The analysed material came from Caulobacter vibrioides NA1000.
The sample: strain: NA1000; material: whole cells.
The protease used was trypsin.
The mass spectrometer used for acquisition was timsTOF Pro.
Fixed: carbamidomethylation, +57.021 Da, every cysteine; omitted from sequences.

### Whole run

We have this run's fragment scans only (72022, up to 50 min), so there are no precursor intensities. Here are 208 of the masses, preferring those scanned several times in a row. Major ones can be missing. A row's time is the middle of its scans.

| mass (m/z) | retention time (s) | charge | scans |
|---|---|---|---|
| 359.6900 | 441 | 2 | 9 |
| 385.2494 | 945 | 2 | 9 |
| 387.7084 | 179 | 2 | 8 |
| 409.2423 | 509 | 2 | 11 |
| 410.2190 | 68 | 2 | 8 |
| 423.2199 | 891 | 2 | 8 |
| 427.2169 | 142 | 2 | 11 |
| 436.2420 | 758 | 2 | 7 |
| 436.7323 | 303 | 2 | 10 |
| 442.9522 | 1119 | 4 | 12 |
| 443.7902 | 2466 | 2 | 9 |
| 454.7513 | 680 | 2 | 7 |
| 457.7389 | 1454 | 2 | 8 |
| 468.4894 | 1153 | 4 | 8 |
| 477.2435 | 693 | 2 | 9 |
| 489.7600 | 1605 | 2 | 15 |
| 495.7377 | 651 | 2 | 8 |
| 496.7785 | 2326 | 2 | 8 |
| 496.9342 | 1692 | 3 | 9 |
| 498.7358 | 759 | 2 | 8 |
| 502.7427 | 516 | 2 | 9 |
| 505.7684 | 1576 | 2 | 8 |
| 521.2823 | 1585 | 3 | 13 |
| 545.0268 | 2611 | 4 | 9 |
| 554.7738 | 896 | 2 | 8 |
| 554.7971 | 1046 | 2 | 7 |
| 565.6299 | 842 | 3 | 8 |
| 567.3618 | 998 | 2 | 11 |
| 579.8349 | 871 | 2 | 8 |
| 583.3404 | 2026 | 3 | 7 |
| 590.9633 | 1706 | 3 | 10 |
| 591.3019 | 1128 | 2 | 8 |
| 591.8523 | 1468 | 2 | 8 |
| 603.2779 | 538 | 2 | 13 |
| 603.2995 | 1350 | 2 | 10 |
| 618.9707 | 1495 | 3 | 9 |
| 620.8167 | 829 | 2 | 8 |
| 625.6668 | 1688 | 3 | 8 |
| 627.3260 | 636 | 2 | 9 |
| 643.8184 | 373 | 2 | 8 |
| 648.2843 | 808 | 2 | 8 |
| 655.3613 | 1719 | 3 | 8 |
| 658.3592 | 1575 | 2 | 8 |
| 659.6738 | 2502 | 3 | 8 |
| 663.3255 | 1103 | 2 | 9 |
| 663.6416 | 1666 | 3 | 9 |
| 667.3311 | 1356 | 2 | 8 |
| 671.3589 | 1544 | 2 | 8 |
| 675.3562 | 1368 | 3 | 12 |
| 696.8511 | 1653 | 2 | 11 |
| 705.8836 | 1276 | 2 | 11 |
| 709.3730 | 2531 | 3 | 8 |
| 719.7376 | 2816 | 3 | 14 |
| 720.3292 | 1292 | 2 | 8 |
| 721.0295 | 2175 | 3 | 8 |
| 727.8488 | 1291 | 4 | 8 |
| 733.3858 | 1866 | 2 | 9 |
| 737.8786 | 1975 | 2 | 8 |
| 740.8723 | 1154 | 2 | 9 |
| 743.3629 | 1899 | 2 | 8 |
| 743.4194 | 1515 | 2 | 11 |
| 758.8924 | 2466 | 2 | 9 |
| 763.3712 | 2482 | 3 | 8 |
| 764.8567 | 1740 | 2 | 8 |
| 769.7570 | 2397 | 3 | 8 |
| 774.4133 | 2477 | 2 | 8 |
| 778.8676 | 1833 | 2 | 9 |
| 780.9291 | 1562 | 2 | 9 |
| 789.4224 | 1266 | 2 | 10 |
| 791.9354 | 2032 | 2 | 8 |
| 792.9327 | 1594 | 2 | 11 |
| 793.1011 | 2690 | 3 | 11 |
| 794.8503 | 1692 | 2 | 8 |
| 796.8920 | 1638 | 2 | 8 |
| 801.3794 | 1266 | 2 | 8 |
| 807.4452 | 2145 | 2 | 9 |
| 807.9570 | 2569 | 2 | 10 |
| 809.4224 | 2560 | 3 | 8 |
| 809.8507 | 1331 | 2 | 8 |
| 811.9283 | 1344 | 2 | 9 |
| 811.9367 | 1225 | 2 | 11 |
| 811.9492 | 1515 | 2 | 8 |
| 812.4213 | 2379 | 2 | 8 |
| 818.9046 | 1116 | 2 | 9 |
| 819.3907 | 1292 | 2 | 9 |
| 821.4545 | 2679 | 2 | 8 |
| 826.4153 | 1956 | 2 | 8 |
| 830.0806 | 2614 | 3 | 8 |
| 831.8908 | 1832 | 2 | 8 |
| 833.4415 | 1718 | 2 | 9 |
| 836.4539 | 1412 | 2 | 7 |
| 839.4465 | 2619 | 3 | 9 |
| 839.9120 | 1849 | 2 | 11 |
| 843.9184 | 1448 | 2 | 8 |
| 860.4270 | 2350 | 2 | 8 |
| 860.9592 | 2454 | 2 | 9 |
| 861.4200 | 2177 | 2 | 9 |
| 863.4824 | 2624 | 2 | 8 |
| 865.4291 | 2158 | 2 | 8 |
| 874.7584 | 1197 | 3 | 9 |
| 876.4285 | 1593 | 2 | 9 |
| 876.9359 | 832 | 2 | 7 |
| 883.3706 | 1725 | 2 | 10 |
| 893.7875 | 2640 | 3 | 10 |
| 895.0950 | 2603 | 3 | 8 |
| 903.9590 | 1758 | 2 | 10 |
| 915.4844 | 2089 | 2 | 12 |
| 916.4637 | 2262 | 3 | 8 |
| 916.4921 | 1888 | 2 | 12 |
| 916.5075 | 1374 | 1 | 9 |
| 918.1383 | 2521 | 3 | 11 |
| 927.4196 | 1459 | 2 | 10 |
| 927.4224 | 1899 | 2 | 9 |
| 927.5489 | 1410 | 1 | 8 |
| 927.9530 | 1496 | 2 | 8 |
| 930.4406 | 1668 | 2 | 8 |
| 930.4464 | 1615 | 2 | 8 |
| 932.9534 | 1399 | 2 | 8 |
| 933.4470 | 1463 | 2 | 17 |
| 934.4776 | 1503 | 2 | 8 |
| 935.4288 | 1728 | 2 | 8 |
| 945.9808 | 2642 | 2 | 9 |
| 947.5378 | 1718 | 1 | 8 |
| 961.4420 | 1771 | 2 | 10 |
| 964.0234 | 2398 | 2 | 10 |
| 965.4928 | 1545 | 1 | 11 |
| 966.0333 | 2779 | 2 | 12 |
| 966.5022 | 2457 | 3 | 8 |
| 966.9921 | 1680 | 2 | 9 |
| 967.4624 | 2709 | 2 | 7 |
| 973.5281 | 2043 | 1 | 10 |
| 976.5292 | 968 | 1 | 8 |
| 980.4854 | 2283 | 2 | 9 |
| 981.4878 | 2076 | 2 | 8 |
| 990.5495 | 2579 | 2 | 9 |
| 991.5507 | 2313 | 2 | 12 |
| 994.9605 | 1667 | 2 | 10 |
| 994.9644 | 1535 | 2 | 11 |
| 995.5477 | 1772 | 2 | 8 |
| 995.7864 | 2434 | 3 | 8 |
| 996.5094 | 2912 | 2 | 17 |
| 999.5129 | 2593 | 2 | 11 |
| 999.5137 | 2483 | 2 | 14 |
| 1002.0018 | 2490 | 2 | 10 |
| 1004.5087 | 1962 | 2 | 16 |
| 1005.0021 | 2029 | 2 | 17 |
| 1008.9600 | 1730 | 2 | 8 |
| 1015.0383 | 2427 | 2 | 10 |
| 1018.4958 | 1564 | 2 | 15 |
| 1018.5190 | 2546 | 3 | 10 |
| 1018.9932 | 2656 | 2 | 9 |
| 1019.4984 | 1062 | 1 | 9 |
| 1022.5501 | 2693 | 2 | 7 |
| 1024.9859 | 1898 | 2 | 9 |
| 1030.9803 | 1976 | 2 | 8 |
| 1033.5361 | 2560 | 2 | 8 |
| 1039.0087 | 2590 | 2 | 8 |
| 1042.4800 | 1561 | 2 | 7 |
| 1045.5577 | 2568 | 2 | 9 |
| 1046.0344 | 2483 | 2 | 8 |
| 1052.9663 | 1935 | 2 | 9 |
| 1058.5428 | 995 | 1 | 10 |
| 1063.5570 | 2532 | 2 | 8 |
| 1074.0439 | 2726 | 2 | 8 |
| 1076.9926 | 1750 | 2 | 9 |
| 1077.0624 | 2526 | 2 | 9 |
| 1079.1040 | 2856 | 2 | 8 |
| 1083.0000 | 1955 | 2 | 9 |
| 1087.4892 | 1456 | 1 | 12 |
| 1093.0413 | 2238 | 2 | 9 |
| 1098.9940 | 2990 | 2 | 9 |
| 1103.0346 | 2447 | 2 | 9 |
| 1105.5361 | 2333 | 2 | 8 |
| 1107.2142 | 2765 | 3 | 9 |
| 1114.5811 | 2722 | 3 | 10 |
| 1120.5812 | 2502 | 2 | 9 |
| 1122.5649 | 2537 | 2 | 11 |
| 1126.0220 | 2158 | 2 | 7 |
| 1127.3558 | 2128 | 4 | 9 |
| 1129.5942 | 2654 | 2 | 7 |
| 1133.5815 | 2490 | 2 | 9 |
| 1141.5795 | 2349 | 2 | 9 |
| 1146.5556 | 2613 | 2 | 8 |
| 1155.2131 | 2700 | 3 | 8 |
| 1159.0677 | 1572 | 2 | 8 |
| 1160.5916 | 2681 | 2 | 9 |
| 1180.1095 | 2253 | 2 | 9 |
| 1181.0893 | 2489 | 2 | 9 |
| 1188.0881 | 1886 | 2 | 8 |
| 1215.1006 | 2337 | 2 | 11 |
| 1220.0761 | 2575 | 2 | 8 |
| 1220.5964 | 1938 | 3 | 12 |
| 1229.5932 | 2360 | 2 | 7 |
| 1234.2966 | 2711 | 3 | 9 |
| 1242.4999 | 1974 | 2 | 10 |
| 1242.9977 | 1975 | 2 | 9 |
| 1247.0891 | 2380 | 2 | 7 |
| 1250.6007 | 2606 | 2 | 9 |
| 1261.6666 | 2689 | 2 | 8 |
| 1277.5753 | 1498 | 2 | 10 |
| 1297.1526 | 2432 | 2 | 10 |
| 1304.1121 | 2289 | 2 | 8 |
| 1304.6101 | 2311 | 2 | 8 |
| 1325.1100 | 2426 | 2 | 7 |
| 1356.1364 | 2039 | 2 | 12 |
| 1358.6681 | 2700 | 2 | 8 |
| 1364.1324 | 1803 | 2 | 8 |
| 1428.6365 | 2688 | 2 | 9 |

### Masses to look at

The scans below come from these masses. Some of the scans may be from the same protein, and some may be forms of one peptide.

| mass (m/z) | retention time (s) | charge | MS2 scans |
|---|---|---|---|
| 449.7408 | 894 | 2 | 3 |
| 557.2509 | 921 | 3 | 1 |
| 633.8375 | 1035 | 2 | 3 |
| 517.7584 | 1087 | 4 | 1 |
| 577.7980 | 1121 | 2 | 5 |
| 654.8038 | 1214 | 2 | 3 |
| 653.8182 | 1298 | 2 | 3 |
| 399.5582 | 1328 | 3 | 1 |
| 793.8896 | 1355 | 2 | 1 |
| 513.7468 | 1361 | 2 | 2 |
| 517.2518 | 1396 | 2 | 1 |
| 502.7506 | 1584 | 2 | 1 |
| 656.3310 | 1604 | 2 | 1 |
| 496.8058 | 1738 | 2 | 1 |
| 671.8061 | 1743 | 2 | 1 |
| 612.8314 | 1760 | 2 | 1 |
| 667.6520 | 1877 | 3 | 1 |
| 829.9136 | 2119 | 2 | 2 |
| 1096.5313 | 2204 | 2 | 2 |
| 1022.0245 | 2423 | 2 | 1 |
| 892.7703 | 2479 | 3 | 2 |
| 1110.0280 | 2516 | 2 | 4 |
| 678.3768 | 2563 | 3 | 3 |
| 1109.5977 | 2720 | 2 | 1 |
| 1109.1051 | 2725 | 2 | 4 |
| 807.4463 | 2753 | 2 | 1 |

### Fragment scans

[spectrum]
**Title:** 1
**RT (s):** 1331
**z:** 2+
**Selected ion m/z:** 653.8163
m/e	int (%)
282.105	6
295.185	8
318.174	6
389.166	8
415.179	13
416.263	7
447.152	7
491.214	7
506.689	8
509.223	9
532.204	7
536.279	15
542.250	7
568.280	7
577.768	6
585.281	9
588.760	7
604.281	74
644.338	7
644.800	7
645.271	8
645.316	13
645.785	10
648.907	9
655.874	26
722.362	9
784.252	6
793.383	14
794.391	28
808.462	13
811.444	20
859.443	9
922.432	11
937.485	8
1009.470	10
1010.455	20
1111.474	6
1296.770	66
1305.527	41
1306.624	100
Peak labels: 318.174: y3 +NGK; 536.279: y5 +FA; 793.383: y8 +AGE; 922.432: y9 +E; 1009.470: y10 +S; 604.281: y12 2+ +PT; 585.281: b6; 644.800: parent-H2O 2+; 645.316: parent-NH3 2+; 1306.624: parent; 389.166: int(TSEA); 415.179: int(PTSE)
ID: VPTSEAGEFANGK
Confidence in the match: 99%
Source protein: DNA 3'-5' helicase (uvrD, A0A0H3C7U0)

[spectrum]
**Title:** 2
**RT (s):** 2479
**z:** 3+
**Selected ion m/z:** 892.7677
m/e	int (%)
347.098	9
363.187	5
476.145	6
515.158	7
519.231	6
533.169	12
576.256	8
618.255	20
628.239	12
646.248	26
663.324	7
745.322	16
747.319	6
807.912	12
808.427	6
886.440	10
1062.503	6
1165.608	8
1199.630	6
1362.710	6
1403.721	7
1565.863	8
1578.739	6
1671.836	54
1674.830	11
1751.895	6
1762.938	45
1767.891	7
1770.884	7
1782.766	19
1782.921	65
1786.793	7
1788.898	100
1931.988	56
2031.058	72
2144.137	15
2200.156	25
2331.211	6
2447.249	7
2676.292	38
Peak labels: 363.187: y3 +ESK; 1403.721: y14; 807.912: y16 2+ +PN; 1671.836: y17 +G; 1931.988: y19 +FI; 2031.058: y20 +V; 2144.137: y21 +I; 1165.608: y23 2+ +EG; 476.145: b4; 533.169: b5 +G; 646.248: b6 +I; 745.322: b7 +V; 1062.503: b10 +FIG; 1767.891: y18-NH3; 515.158: b5-H2O; 628.239: b6-H2O; 618.255: a6; 2676.292: parent
ID: CADEGIVFIGPNPGAISAMGDKIESK
Confidence in the match: 90%
Source protein: propionyl-CoA carboxylase (CCNA_02261, A0A0H3CA85)

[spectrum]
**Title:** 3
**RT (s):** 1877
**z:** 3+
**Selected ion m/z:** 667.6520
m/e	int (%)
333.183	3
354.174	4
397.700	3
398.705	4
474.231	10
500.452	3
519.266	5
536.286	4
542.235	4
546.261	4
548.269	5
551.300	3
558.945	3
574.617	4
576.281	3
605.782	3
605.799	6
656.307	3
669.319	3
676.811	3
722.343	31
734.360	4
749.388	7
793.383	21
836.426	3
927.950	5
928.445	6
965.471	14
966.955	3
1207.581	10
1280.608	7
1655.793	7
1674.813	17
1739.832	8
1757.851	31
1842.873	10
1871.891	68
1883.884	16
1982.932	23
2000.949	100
Peak labels: 536.286: y5; 722.343: y7 +GE; 793.383: y8 +A; 1207.581: y12; 1674.813: y16; 558.945: y16 3+; 1757.851: y17 +T(-18.01); 397.700: b7 2+; 519.266: y5-NH3; 1739.832: y17-H2O; 2000.949: parent
ID: GWT(-18.01)PDRVPTSEAGEFANGK
Confidence in the match: 35%
Source protein: DNA 3'-5' helicase (uvrD, A0A0H3C7U0), if the peptide is right

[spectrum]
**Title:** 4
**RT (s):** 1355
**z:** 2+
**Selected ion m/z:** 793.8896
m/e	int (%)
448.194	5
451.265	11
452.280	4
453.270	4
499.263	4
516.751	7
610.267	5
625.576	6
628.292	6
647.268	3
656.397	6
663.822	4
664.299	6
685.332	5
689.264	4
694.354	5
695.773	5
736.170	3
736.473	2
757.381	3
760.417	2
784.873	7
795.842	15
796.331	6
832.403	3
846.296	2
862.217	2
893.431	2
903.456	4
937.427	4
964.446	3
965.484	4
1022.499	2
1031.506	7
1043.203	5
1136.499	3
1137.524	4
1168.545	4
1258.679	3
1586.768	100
Peak labels: 451.265: y3 +LYR; 694.354: y6 +AGD; 1031.506: y9 +EAH; 1168.545: y10 +H; 628.292: y11 2+ +S; 663.822: y12 2+ +A; 685.332: b6; 893.431: b8 +AH; 964.446: b9 +A; 1136.499: b11 +GD; 784.873: parent-H2O 2+; 1586.768: parent
ID: FIASHEAHAGDLYR
Confidence in the match: 99%
Source protein: Nitropropane dioxygenase/trans-enoyl-CoA reductase family (CCNA_03489, A0A0H3CD75)

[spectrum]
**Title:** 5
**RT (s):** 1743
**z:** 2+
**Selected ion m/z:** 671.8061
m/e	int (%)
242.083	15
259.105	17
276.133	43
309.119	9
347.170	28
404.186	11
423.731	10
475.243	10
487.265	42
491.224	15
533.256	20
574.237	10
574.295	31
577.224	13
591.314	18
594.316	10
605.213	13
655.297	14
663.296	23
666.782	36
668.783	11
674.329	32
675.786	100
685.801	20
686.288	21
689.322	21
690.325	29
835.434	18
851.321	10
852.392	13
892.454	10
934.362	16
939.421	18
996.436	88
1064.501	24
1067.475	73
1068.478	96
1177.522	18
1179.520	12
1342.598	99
Peak labels: 487.265: y4; 574.295: y5 +S; 689.322: y6 +D; 852.392: y7 +Y; 939.421: y8 +S; 996.436: y9 +G; 1067.475: y10 +A; 276.133: b2 +FQ; 347.170: b3 +A; 404.186: b4 +G; 491.224: b5 +S; 1177.522: y11-H2O; 259.105: b2-NH3; 663.296: parent-NH3 2+; 1342.598: parent; 1068.478: y10 isotope
ID: FQAGSYDSPGWK
Confidence in the match: 99%
Source protein: DNA 3'-5' helicase (uvrD, A0A0H3C7U0)

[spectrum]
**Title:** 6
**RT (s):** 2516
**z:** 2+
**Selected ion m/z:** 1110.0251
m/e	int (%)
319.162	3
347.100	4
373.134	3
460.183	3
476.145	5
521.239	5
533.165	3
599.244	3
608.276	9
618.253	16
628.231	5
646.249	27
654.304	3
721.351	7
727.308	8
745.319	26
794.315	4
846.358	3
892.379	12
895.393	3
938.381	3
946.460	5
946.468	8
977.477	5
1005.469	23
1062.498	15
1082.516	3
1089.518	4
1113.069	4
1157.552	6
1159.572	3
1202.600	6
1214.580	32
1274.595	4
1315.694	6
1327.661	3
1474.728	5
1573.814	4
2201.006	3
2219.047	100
Compared with scan 2, the neutral mass is about 457.25 Da lighter. Recurring here: scan 2's b4, b5, b6, b7 and b10. Moved by the same mass: scan 2's y14 to 946.468 (y10 here), y17 to 1214.580 (y13 here), y19 to 1474.728 (y15 here), y20 to 1573.814 (y16 here).
Peak labels: 319.162: y3 +GDK; 521.239: y5 +AM; 608.276: y6 +S; 721.351: y7 +I; 946.468: y10 +PGA; 1157.552: y12 +PN; 1214.580: y13 +G; 1327.661: y14 +I; 1474.728: y15 +F; 1573.814: y16 +V; 347.100: b3 +CAD; 476.145: b4 +E; 533.165: b5 +G; 646.249: b6 +I; 745.319: b7 +V; 892.379: b8 +F; 1005.469: b9 +I; 1062.498: b10 +G; 628.231: b6-H2O; 727.308: b7-H2O; 618.253: a6; 977.477: a9; 2219.047: parent; 373.134: int(ADEG)
ID: CADEGIVFIGPNPGAISAMGDK
Confidence in the match: 99%
Source protein: propionyl-CoA carboxylase (CCNA_02261, A0A0H3CA85)

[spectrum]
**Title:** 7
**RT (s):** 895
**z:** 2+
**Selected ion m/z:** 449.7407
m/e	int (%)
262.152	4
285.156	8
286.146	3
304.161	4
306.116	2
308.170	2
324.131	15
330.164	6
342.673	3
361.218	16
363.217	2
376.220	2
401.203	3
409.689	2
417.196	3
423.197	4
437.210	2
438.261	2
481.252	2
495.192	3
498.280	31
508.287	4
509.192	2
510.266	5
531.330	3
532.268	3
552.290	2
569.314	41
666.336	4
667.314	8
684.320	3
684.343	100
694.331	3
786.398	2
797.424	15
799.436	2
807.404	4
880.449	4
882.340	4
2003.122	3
Peak labels: 262.152: y2 +SR; 361.218: y3 +V; 498.280: y4 +H; 569.314: y5 +A; 684.343: y6 +D; 342.673: y6 2+; 797.424: y7 +L; 330.164: b3 +TLD; 401.203: b4 +A; 481.252: y4-NH3; 552.290: y5-NH3; 666.336: y6-H2O; 667.314: y6-NH3; 308.170: int(AHV); 324.131: int(DAH); 423.197: int(DAHV)
ID: TLDAHVSR
Confidence in the match: 99%
Source protein: Two-component response regulator (CCNA_03434, A0A0H3CD95)

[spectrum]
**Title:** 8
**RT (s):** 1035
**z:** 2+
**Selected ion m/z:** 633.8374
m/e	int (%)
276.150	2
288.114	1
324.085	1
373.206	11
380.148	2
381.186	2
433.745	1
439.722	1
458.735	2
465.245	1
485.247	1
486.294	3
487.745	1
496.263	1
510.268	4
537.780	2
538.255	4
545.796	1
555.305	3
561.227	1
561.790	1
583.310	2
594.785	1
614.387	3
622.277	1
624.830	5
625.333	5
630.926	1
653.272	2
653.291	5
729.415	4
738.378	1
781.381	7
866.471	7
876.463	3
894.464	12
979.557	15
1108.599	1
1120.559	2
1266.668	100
Peak labels: 276.150: y2 +EK; 373.206: y3 +P; 486.294: y4 +L; 614.387: y5 +K; 729.415: y6 +D; 866.471: y7 +H; 433.745: y7 2+; 979.557: y8 +L; 1108.599: y9 +E; 288.114: b3 +SAE; 538.255: b5 +LH; 653.291: b6 +D; 781.381: b7 +K; 894.464: b8 +L; 496.263: b9 2+ +P; 1120.559: b10 +E; 545.796: y9-H2O 2+; 876.463: b8-H2O; 487.745: b9-NH3 2+; 510.268: a5; 624.830: parent-H2O 2+; 625.333: parent-NH3 2+; 1266.668: parent; 381.186: int(HDK)
ID: SAELHDKLPEK
Confidence in the match: 99%
Source protein: propionyl-CoA carboxylase (CCNA_02261, A0A0H3CA85)

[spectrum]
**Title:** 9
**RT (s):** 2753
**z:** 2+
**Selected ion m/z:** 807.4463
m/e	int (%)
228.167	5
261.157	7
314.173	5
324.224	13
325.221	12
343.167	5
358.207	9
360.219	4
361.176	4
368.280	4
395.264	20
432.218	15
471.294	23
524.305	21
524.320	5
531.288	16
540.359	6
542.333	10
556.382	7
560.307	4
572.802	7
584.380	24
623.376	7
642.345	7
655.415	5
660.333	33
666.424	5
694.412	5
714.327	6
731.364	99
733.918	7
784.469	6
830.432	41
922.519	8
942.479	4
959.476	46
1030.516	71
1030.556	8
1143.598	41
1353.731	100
Peak labels: 432.218: y4; 531.288: y5 +V; 660.333: y6 +E; 731.364: y7 +A; 830.432: y8 +V; 959.476: y9 +E; 1030.516: y10 +A; 1143.598: y11 +L; 1353.731: y13 +PL; 733.918: y14 2+ +L; 261.157: b2 +FL; 358.207: b3 +P; 471.294: b4 +L; 584.380: b5 +L; 655.415: b6 +A; 784.469: b7 +E; 343.167: y3-H2O; 556.382: a5; 395.264: int(PLLA); 524.305: int(PLLAE); 623.376: int(PLLAEV)
ID: FLPLLAEVAEVAEGR
Confidence in the match: 99%
Source protein: Ribosomal RNA small subunit methyltransferase A (rsmA, Q9A7N5)

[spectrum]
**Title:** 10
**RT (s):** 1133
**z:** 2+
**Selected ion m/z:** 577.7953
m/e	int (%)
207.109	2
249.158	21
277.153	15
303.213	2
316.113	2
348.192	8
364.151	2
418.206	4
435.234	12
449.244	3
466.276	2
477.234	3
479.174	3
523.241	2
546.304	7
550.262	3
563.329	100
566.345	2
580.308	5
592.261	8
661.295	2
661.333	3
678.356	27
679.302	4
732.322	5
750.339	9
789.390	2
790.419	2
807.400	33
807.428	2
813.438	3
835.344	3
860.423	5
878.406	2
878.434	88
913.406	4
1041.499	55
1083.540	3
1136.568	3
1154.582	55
Peak labels: 303.213: y2 +RK; 466.276: y3 +Y; 563.329: y4 +P; 678.356: y5 +D; 807.400: y6 +E; 878.434: y7 +A; 1041.499: y8 +Y; 277.153: b2 +IY; 348.192: b3 +A; 477.234: b4 +E; 592.261: b5 +D; 546.304: y4-NH3; 661.333: y5-NH3; 789.390: y6-H2O; 860.423: y7-H2O; 249.158: a2; 1154.582: parent; 316.113: int(AED); 364.151: int(YAE); 479.174: int(YAED)
ID: IYAEDPYRK
Confidence in the match: 99%
Source protein: propionyl-CoA carboxylase (CCNA_02261, A0A0H3CA85)

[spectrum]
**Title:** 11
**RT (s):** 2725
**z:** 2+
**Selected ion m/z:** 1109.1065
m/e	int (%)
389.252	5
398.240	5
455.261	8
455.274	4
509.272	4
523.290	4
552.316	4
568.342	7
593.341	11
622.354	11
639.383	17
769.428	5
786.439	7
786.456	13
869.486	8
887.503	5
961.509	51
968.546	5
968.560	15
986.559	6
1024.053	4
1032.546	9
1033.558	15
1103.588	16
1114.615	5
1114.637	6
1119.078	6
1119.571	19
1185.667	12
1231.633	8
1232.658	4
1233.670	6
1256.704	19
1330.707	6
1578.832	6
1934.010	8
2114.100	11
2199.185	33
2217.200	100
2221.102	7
Peak labels: 389.252: y3 +TIR; 593.341: y5 +GF; 961.509: y9; 1032.546: y10 +A; 1103.588: y11 +A; 1231.633: y12 +Q; 1330.707: y13 +V; 1578.832: y15 +FT; 1934.010: y19; 1024.053: y20 2+ +L; 398.240: b4; 455.261: b5 +G; 568.342: b6 +L; 639.383: b7 +A; 786.456: b8 +F; 887.503: b9 +T; 986.559: b10 +V; 1114.615: b11 +Q; 1185.667: b12 +A; 1256.704: b13 +A; 622.354: b7-NH3; 769.428: b8-NH3; 869.486: b9-H2O; 968.560: b10-H2O; 2217.200: parent
ID: AVLNGLAFTVQAAPAAEGFTIR
Confidence in the match: 99%
Source protein: propionyl-CoA carboxylase (CCNA_02261, A0A0H3CA85)

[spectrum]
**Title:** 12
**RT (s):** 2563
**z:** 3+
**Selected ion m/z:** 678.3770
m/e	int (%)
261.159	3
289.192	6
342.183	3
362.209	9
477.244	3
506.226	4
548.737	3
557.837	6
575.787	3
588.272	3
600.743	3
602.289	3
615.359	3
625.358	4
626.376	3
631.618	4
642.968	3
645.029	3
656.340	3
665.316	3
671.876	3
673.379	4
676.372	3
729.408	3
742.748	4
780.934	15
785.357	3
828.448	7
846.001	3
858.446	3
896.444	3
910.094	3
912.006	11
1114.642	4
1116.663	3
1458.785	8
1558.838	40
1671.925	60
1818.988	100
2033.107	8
Peak labels: 1114.642: y9; 557.837: y9 2+; 671.876: y11 2+ +ID; 729.408: y12 2+ +D; 1558.838: y13 +T; 1671.925: y14 +L; 1818.988: y15 +F; 362.209: b3 +TLF; 261.159: int(LF)
ID: TLFLTDIDWRPGKPVFK
Confidence in the match: 90%
Source protein: propionyl-CoA carboxylase (CCNA_02261, A0A0H3CA85)

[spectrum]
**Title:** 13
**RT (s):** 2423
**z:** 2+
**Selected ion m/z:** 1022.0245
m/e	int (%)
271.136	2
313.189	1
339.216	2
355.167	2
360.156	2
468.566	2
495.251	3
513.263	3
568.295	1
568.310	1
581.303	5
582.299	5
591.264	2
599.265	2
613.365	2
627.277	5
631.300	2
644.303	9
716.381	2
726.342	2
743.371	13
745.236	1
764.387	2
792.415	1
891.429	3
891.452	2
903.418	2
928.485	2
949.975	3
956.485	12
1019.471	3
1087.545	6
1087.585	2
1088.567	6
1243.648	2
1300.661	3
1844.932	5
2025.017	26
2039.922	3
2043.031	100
Peak labels: 581.303: y5; 891.429: y7 +FY; 1087.545: y9 +PV; 1243.648: y11 +GV; 1300.661: y12 +G; 271.136: b3 +QAA; 513.263: b5 +LE; 644.303: b6 +M; 743.371: b7 +V; 956.485: b10 +GGV; 495.251: b5-H2O; 627.277: b6-NH3; 726.342: b7-NH3; 928.485: a10; 2043.031: parent; 360.156: int(EMV)
ID: QAALEMVGGVPVFYPEAHK
Confidence in the match: 90%
Source protein: DUF2987 domain-containing protein (CCNA_02338, A0A0H3C8T8)

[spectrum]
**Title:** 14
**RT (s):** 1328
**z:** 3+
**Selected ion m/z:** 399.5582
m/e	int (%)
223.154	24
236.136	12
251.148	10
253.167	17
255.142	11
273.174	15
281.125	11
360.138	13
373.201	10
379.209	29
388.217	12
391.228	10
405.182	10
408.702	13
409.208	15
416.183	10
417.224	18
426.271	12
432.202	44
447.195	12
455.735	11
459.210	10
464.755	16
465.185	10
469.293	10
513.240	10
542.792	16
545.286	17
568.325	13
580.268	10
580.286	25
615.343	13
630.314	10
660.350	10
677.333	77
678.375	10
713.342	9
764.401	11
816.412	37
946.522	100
Peak labels: 379.209: y3 +GFR; 580.286: y5 +SN; 677.333: y6 +P; 417.224: y7 2+ +R; 946.522: y8 +L; 251.148: b2 +LH; 816.412: y7-NH3; 408.702: y7-NH3 2+; 464.755: y8-H2O 2+; 223.154: a2
ID: LHLRPSNGFR
Confidence in the match: 99%
Source protein: Two-component response regulator (CCNA_03434, A0A0H3CD95)

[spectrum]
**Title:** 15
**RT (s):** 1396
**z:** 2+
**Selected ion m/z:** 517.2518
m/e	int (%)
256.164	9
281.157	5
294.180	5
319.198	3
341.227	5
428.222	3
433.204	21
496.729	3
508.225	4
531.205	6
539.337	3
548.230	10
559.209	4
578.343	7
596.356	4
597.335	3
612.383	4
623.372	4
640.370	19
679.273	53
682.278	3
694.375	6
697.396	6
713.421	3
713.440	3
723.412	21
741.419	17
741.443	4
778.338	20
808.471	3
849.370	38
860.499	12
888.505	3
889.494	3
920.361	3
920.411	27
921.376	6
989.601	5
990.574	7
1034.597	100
Peak labels: 433.204: y3 +EER; 548.230: y4 +D; 679.273: y5 +M; 778.338: y6 +V; 849.370: y7 +A; 920.411: y8 +A; 256.164: b3 +LAA; 531.205: y4-NH3
ID: LAAVMDEER
Confidence in the match: 99%
Source protein: propionyl-CoA carboxylase (CCNA_02261, A0A0H3CA85)

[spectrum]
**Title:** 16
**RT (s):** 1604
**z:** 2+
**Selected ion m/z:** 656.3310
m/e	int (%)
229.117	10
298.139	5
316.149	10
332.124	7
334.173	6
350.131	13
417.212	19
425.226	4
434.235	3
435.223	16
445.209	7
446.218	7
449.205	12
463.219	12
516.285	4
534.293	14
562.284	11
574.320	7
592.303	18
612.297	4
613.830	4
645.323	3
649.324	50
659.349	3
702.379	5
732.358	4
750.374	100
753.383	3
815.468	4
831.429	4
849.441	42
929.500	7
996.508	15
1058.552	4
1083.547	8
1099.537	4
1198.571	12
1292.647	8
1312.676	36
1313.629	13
Peak labels: 434.235: y4; 592.303: y6 +GT; 649.324: y7 +G; 750.374: y8 +T; 849.441: y9 +V; 425.226: y9 2+; 996.508: y10 +F; 1083.547: y11 +S; 1198.571: y12 +D; 229.117: b2 +ID; 316.149: b3 +S; 463.219: b4 +F; 562.284: b5 +V; 417.212: y4-NH3; 732.358: y8-H2O; 831.429: y9-H2O; 298.139: b3-H2O; 445.209: b4-H2O; 645.323: b6-H2O; 435.223: a4; 534.293: a5; 332.124: int(DSF-H2O); 334.173: int(SFV); 350.131: int(DSF); 449.205: int(DSFV)
ID: IDSFVTGGTTTGR
Confidence in the match: 99%
Source protein: TonB-dependent receptor (CCNA_01021, A0A0H3C6A4)

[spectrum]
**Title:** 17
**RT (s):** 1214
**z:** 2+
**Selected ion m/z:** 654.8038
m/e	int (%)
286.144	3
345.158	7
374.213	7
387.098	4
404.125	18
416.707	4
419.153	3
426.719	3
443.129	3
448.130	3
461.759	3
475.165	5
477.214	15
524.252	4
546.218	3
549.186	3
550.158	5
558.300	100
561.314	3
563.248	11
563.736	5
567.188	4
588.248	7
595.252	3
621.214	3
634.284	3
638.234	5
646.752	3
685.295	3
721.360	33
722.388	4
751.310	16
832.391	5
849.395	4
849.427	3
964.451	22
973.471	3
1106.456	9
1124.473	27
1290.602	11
Peak labels: 374.213: y3 +AQR; 558.300: y5 +PS; 721.360: y6 +Y; 849.427: y7 +Q; 964.451: y8 +D; 1124.473: y9 +C; 345.158: b3 +AIC; 588.248: b5 +DQ; 751.310: b6 +Y; 832.391: y7-NH3; 416.707: y7-NH3 2+; 1106.456: y9-H2O; 404.125: int(CDQ); 567.188: int(CDQY)
ID: AICDQYPSAQR
Confidence in the match: 99%
Source protein: TonB-dependent receptor (CCNA_01021, A0A0H3C6A4)

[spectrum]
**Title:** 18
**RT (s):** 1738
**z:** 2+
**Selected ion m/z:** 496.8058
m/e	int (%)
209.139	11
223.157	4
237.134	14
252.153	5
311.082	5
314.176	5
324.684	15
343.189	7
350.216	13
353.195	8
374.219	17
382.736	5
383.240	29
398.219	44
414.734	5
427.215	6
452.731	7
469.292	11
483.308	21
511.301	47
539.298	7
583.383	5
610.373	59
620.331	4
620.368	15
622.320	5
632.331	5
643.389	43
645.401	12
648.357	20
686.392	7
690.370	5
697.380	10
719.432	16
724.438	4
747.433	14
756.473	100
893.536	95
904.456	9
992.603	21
Peak labels: 383.240: y3 +HVK; 643.389: y5 +FL; 756.473: y6 +L; 893.536: y7 +H; 237.134: b2 +VH; 350.216: b3 +L; 610.373: b5 +FL; 747.433: b6 +H; 374.219: b6 2+; 209.139: a2; 719.432: a6; 992.603: parent; 398.219: int(HLF); 511.301: int(HLFL)
ID: VHLFLHVK
Confidence in the match: 99%
Source protein: GTPase Era (era, B8H630)

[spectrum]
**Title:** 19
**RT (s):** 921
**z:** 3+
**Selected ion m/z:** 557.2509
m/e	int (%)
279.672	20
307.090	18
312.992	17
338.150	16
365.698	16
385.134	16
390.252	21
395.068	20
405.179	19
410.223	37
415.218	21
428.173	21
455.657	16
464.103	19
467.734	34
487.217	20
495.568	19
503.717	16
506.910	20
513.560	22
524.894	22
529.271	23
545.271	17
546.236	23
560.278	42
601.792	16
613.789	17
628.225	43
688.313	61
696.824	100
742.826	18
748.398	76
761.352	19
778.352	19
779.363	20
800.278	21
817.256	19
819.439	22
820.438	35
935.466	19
Peak labels: 390.252: y3 +SKR; 748.398: y7; 819.439: y8 +A; 410.223: y8 2+; 467.734: y9 2+ +D; 560.278: y11 2+ +NA; 696.824: y14 2+ +GDT; 778.352: y15 2+ +Y; 279.672: y5-H2O 2+; 365.698: y7-H2O 2+; 601.792: y12-H2O 2+; 688.313: y14-NH3 2+
ID: NYGDTNADAGDSVSKR
Confidence in the match: 90%
Source protein: TonB-dependent receptor (CCNA_01021, A0A0H3C6A4)

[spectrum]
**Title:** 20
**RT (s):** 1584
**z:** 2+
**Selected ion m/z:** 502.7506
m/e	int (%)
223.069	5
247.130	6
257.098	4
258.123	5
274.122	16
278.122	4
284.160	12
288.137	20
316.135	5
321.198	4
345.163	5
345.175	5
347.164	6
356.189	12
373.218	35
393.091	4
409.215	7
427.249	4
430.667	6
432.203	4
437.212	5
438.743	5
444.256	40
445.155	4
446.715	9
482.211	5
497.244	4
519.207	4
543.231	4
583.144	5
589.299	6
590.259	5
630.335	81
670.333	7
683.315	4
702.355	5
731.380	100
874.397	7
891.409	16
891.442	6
Peak labels: 373.218: y3 +PTR; 444.256: y4 +A; 630.335: y5 +W; 731.380: y6 +T; 891.409: y7 +C; 274.122: b2 +LC; 356.189: y3-NH3; 543.231: b4-H2O; 258.123: int(WA)
ID: LCTWAPTR
Confidence in the match: 99%
Source protein: propionyl-CoA carboxylase (CCNA_02261, A0A0H3CA85)

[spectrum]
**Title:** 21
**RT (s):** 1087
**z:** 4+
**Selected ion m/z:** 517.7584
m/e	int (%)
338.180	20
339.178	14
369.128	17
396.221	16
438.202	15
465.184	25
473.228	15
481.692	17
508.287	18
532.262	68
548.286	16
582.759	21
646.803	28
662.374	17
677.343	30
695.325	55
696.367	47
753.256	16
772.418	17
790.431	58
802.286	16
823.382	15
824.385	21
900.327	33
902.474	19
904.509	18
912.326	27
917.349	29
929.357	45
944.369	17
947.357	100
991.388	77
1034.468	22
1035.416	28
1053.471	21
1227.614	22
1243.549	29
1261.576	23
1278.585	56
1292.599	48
Peak labels: 338.180: y2 +YR; 532.262: y4 +GH; 695.325: y5 +Y; 823.382: y6 +Q; 1053.471: y8 +TE; 1278.585: y10 +PQ; 662.374: b6; 790.431: b7 +Q; 582.759: y9-NH3 2+; 772.418: b7-H2O; 1227.614: b11-H2O
ID: IHRPASQPQTEQYGHYR
Confidence in the match: 90%
Source protein: Two-component response regulator (CCNA_03434, A0A0H3CD95)

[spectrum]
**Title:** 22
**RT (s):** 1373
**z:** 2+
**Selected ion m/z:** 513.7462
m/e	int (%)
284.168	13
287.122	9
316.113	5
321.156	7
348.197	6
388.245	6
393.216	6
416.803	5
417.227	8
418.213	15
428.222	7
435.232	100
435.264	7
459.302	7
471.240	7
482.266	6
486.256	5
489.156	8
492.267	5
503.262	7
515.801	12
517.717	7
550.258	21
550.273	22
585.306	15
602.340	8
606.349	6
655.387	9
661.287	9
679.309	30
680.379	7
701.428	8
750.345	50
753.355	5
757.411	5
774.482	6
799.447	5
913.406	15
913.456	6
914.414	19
Relative to scan 10, the neutral mass is about 128.10 Da lighter. Recurring here: that scan's b3. Moved by the same mass: that scan's y4 to 435.232 (y3 here), y5 to 550.258 (y4 here), y6 to 679.309 (y5 here), y7 to 750.345 (y6 here), y8 to 913.406 (y7 here).
Peak labels: 435.232: y3 +PYR; 550.258: y4 +D; 679.309: y5 +E; 750.345: y6 +A; 913.406: y7 +Y; 348.197: b3 +IYA; 321.156: y2-NH3; 417.227: y3-H2O; 418.213: y3-NH3; 661.287: y5-H2O; 316.113: int(AED)
ID: IYAEDPYR
Confidence in the match: 99%
Source protein: propionyl-CoA carboxylase (CCNA_02261, A0A0H3CA85)

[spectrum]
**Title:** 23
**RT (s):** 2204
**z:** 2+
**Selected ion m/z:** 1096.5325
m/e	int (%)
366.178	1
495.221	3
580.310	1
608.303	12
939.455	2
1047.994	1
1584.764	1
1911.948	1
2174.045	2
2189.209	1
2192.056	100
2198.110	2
Peak labels: 1584.764: y14; 366.178: b3 +VHE; 495.221: b4 +E; 608.303: b5 +L; 939.455: b8 +PYA; 580.310: a5; 2192.056: parent
ID: VHEELPYAATVETTAFEER
Confidence in the match: 60%
Source protein: GTPase Era (era, B8H630), if the peptide is right

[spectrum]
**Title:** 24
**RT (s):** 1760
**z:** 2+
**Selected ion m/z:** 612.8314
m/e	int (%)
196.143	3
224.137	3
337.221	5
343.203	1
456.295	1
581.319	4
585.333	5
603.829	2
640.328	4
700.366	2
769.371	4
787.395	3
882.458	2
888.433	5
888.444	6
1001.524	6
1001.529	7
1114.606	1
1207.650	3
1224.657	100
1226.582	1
Peak labels: nothing assigned
ID: no peptide assigned

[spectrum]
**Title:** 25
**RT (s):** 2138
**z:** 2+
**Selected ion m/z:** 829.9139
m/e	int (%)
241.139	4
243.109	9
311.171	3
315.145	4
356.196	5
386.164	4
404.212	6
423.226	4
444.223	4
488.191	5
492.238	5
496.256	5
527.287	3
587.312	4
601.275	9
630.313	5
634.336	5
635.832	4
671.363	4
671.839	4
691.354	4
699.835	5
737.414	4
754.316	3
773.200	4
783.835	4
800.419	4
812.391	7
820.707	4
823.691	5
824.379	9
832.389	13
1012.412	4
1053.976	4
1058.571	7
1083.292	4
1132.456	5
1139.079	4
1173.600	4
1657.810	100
Peak labels: 404.212: y4; 243.109: b3 +NGA; 488.191: b6 +MGG; 601.275: b7 +I; 634.336: y14-H2O 2+
ID: NGAMGGIGGQIEGLDAAK
Confidence in the match: 60%
Source protein: Nitropropane dioxygenase/trans-enoyl-CoA reductase family (CCNA_03489, A0A0H3CD75), if the peptide is right

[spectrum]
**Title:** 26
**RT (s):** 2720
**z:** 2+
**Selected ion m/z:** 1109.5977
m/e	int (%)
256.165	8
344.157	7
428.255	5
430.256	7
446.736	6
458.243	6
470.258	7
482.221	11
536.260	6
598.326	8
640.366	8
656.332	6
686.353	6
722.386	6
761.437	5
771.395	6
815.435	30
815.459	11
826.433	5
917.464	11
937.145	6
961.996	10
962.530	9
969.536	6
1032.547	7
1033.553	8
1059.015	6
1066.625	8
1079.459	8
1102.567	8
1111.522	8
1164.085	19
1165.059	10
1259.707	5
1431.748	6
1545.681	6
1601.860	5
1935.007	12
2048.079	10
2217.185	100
Against scan 11, the neutral mass is about 0.98 Da heavier. The peaks in common include that scan's y10. Moved by the same mass: that scan's b7 to 640.366, y19 to 1935.007.
Peak labels: 722.386: y6; 1032.547: y10; 1431.748: y14; 1935.007: y19; 2048.079: y20 +L; 640.366: b7; 969.536: b10-H2O; 1033.553: y10 isotope
ID: AVLN(+0.98)GLAFTVQAAPAAEGFTIR
Confidence in the match: 75%
Source protein: propionyl-CoA carboxylase (CCNA_02261, A0A0H3CA85), if the peptide is right

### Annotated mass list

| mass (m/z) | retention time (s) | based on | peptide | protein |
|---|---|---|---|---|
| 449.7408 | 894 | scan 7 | TLDAHVSR | Two-component response regulator (A0A0H3CD95) |
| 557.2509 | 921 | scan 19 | NYGDTNADAGDSVSKR | TonB-dependent receptor (A0A0H3C6A4) |
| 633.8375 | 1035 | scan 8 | SAELHDKLPEK | propionyl-CoA carboxylase (A0A0H3CA85) |
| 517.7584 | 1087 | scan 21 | IHRPASQPQTEQYGHYR | Two-component response regulator (A0A0H3CD95) |
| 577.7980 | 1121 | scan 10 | IYAEDPYRK | propionyl-CoA carboxylase (A0A0H3CA85) |
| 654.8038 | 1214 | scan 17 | AICDQYPSAQR | TonB-dependent receptor (A0A0H3C6A4) |
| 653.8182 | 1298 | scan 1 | VPTSEAGEFANGK | uvrD |
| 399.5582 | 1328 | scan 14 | LHLRPSNGFR | Two-component response regulator (A0A0H3CD95) |
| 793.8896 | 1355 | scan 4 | FIASHEAHAGDLYR | Nitropropane dioxygenase/trans-enoyl-CoA reductase family (A0A0H3CD75) |
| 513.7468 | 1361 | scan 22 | IYAEDPYR | propionyl-CoA carboxylase (A0A0H3CA85) |
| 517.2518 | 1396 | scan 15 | LAAVMDEER | propionyl-CoA carboxylase (A0A0H3CA85) |
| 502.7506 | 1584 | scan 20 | LCTWAPTR | propionyl-CoA carboxylase (A0A0H3CA85) |
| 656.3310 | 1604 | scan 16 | IDSFVTGGTTTGR | TonB-dependent receptor (A0A0H3C6A4) |
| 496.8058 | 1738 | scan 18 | VHLFLHVK | era |
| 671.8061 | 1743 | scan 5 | FQAGSYDSPGWK | uvrD |
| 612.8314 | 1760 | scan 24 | unknown | - |
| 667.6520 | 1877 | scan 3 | GWT(-18.01)PDRVPTSEAGEFANGK (only a guess) | uvrD, if the peptide is right |
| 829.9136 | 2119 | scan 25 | NGAMGGIGGQIEGLDAAK (uncertain) | Nitropropane dioxygenase/trans-enoyl-CoA reductase family (A0A0H3CD75), if the peptide is right |
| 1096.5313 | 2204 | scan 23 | VHEELPYAATVETTAFEER (uncertain) | era, if the peptide is right |
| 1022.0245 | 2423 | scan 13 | QAALEMVGGVPVFYPEAHK | DUF2987 domain-containing protein (A0A0H3C8T8) |
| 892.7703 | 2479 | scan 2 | CADEGIVFIGPNPGAISAMGDKIESK | propionyl-CoA carboxylase (A0A0H3CA85) |
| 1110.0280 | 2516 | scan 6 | CADEGIVFIGPNPGAISAMGDK | propionyl-CoA carboxylase (A0A0H3CA85) |
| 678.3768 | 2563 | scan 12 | TLFLTDIDWRPGKPVFK | propionyl-CoA carboxylase (A0A0H3CA85) |
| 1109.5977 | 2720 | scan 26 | AVLN(+0.98)GLAFTVQAAPAAEGFTIR (uncertain) | propionyl-CoA carboxylase (A0A0H3CA85), if the peptide is right |
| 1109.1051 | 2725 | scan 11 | AVLNGLAFTVQAAPAAEGFTIR | propionyl-CoA carboxylase (A0A0H3CA85) |
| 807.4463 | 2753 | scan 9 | FLPLLAEVAEVAEGR | rsmA |

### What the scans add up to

- Scans 1 and 5: 2 peptides of DNA 3'-5' helicase (uvrD, A0A0H3C7U0). These scans cover residues 193-205 and 700-711 of its 805 residues. Scan 3 may belong here too.
- Scans 2, 6, 8, 10, 11, 12, 15, 20 and 22: 9 peptides of propionyl-CoA carboxylase (CCNA_02261, A0A0H3CA85). These scans cover residues 95-120, 339-347, 398-405, 431-439, 531-569 and 584-594 of its 669 residues. Scan 26 may belong here too.
- Scans 7, 14 and 21: 3 peptides of Two-component response regulator (CCNA_03434, A0A0H3CD95). These scans cover residues 154-170, 226-233 and 238-247 of its 270 residues.
- Scans 16, 17 and 19: 3 peptides of TonB-dependent receptor (CCNA_01021, A0A0H3C6A4). These scans cover residues 428-438, 725-740 and 840-852 of its 1037 residues.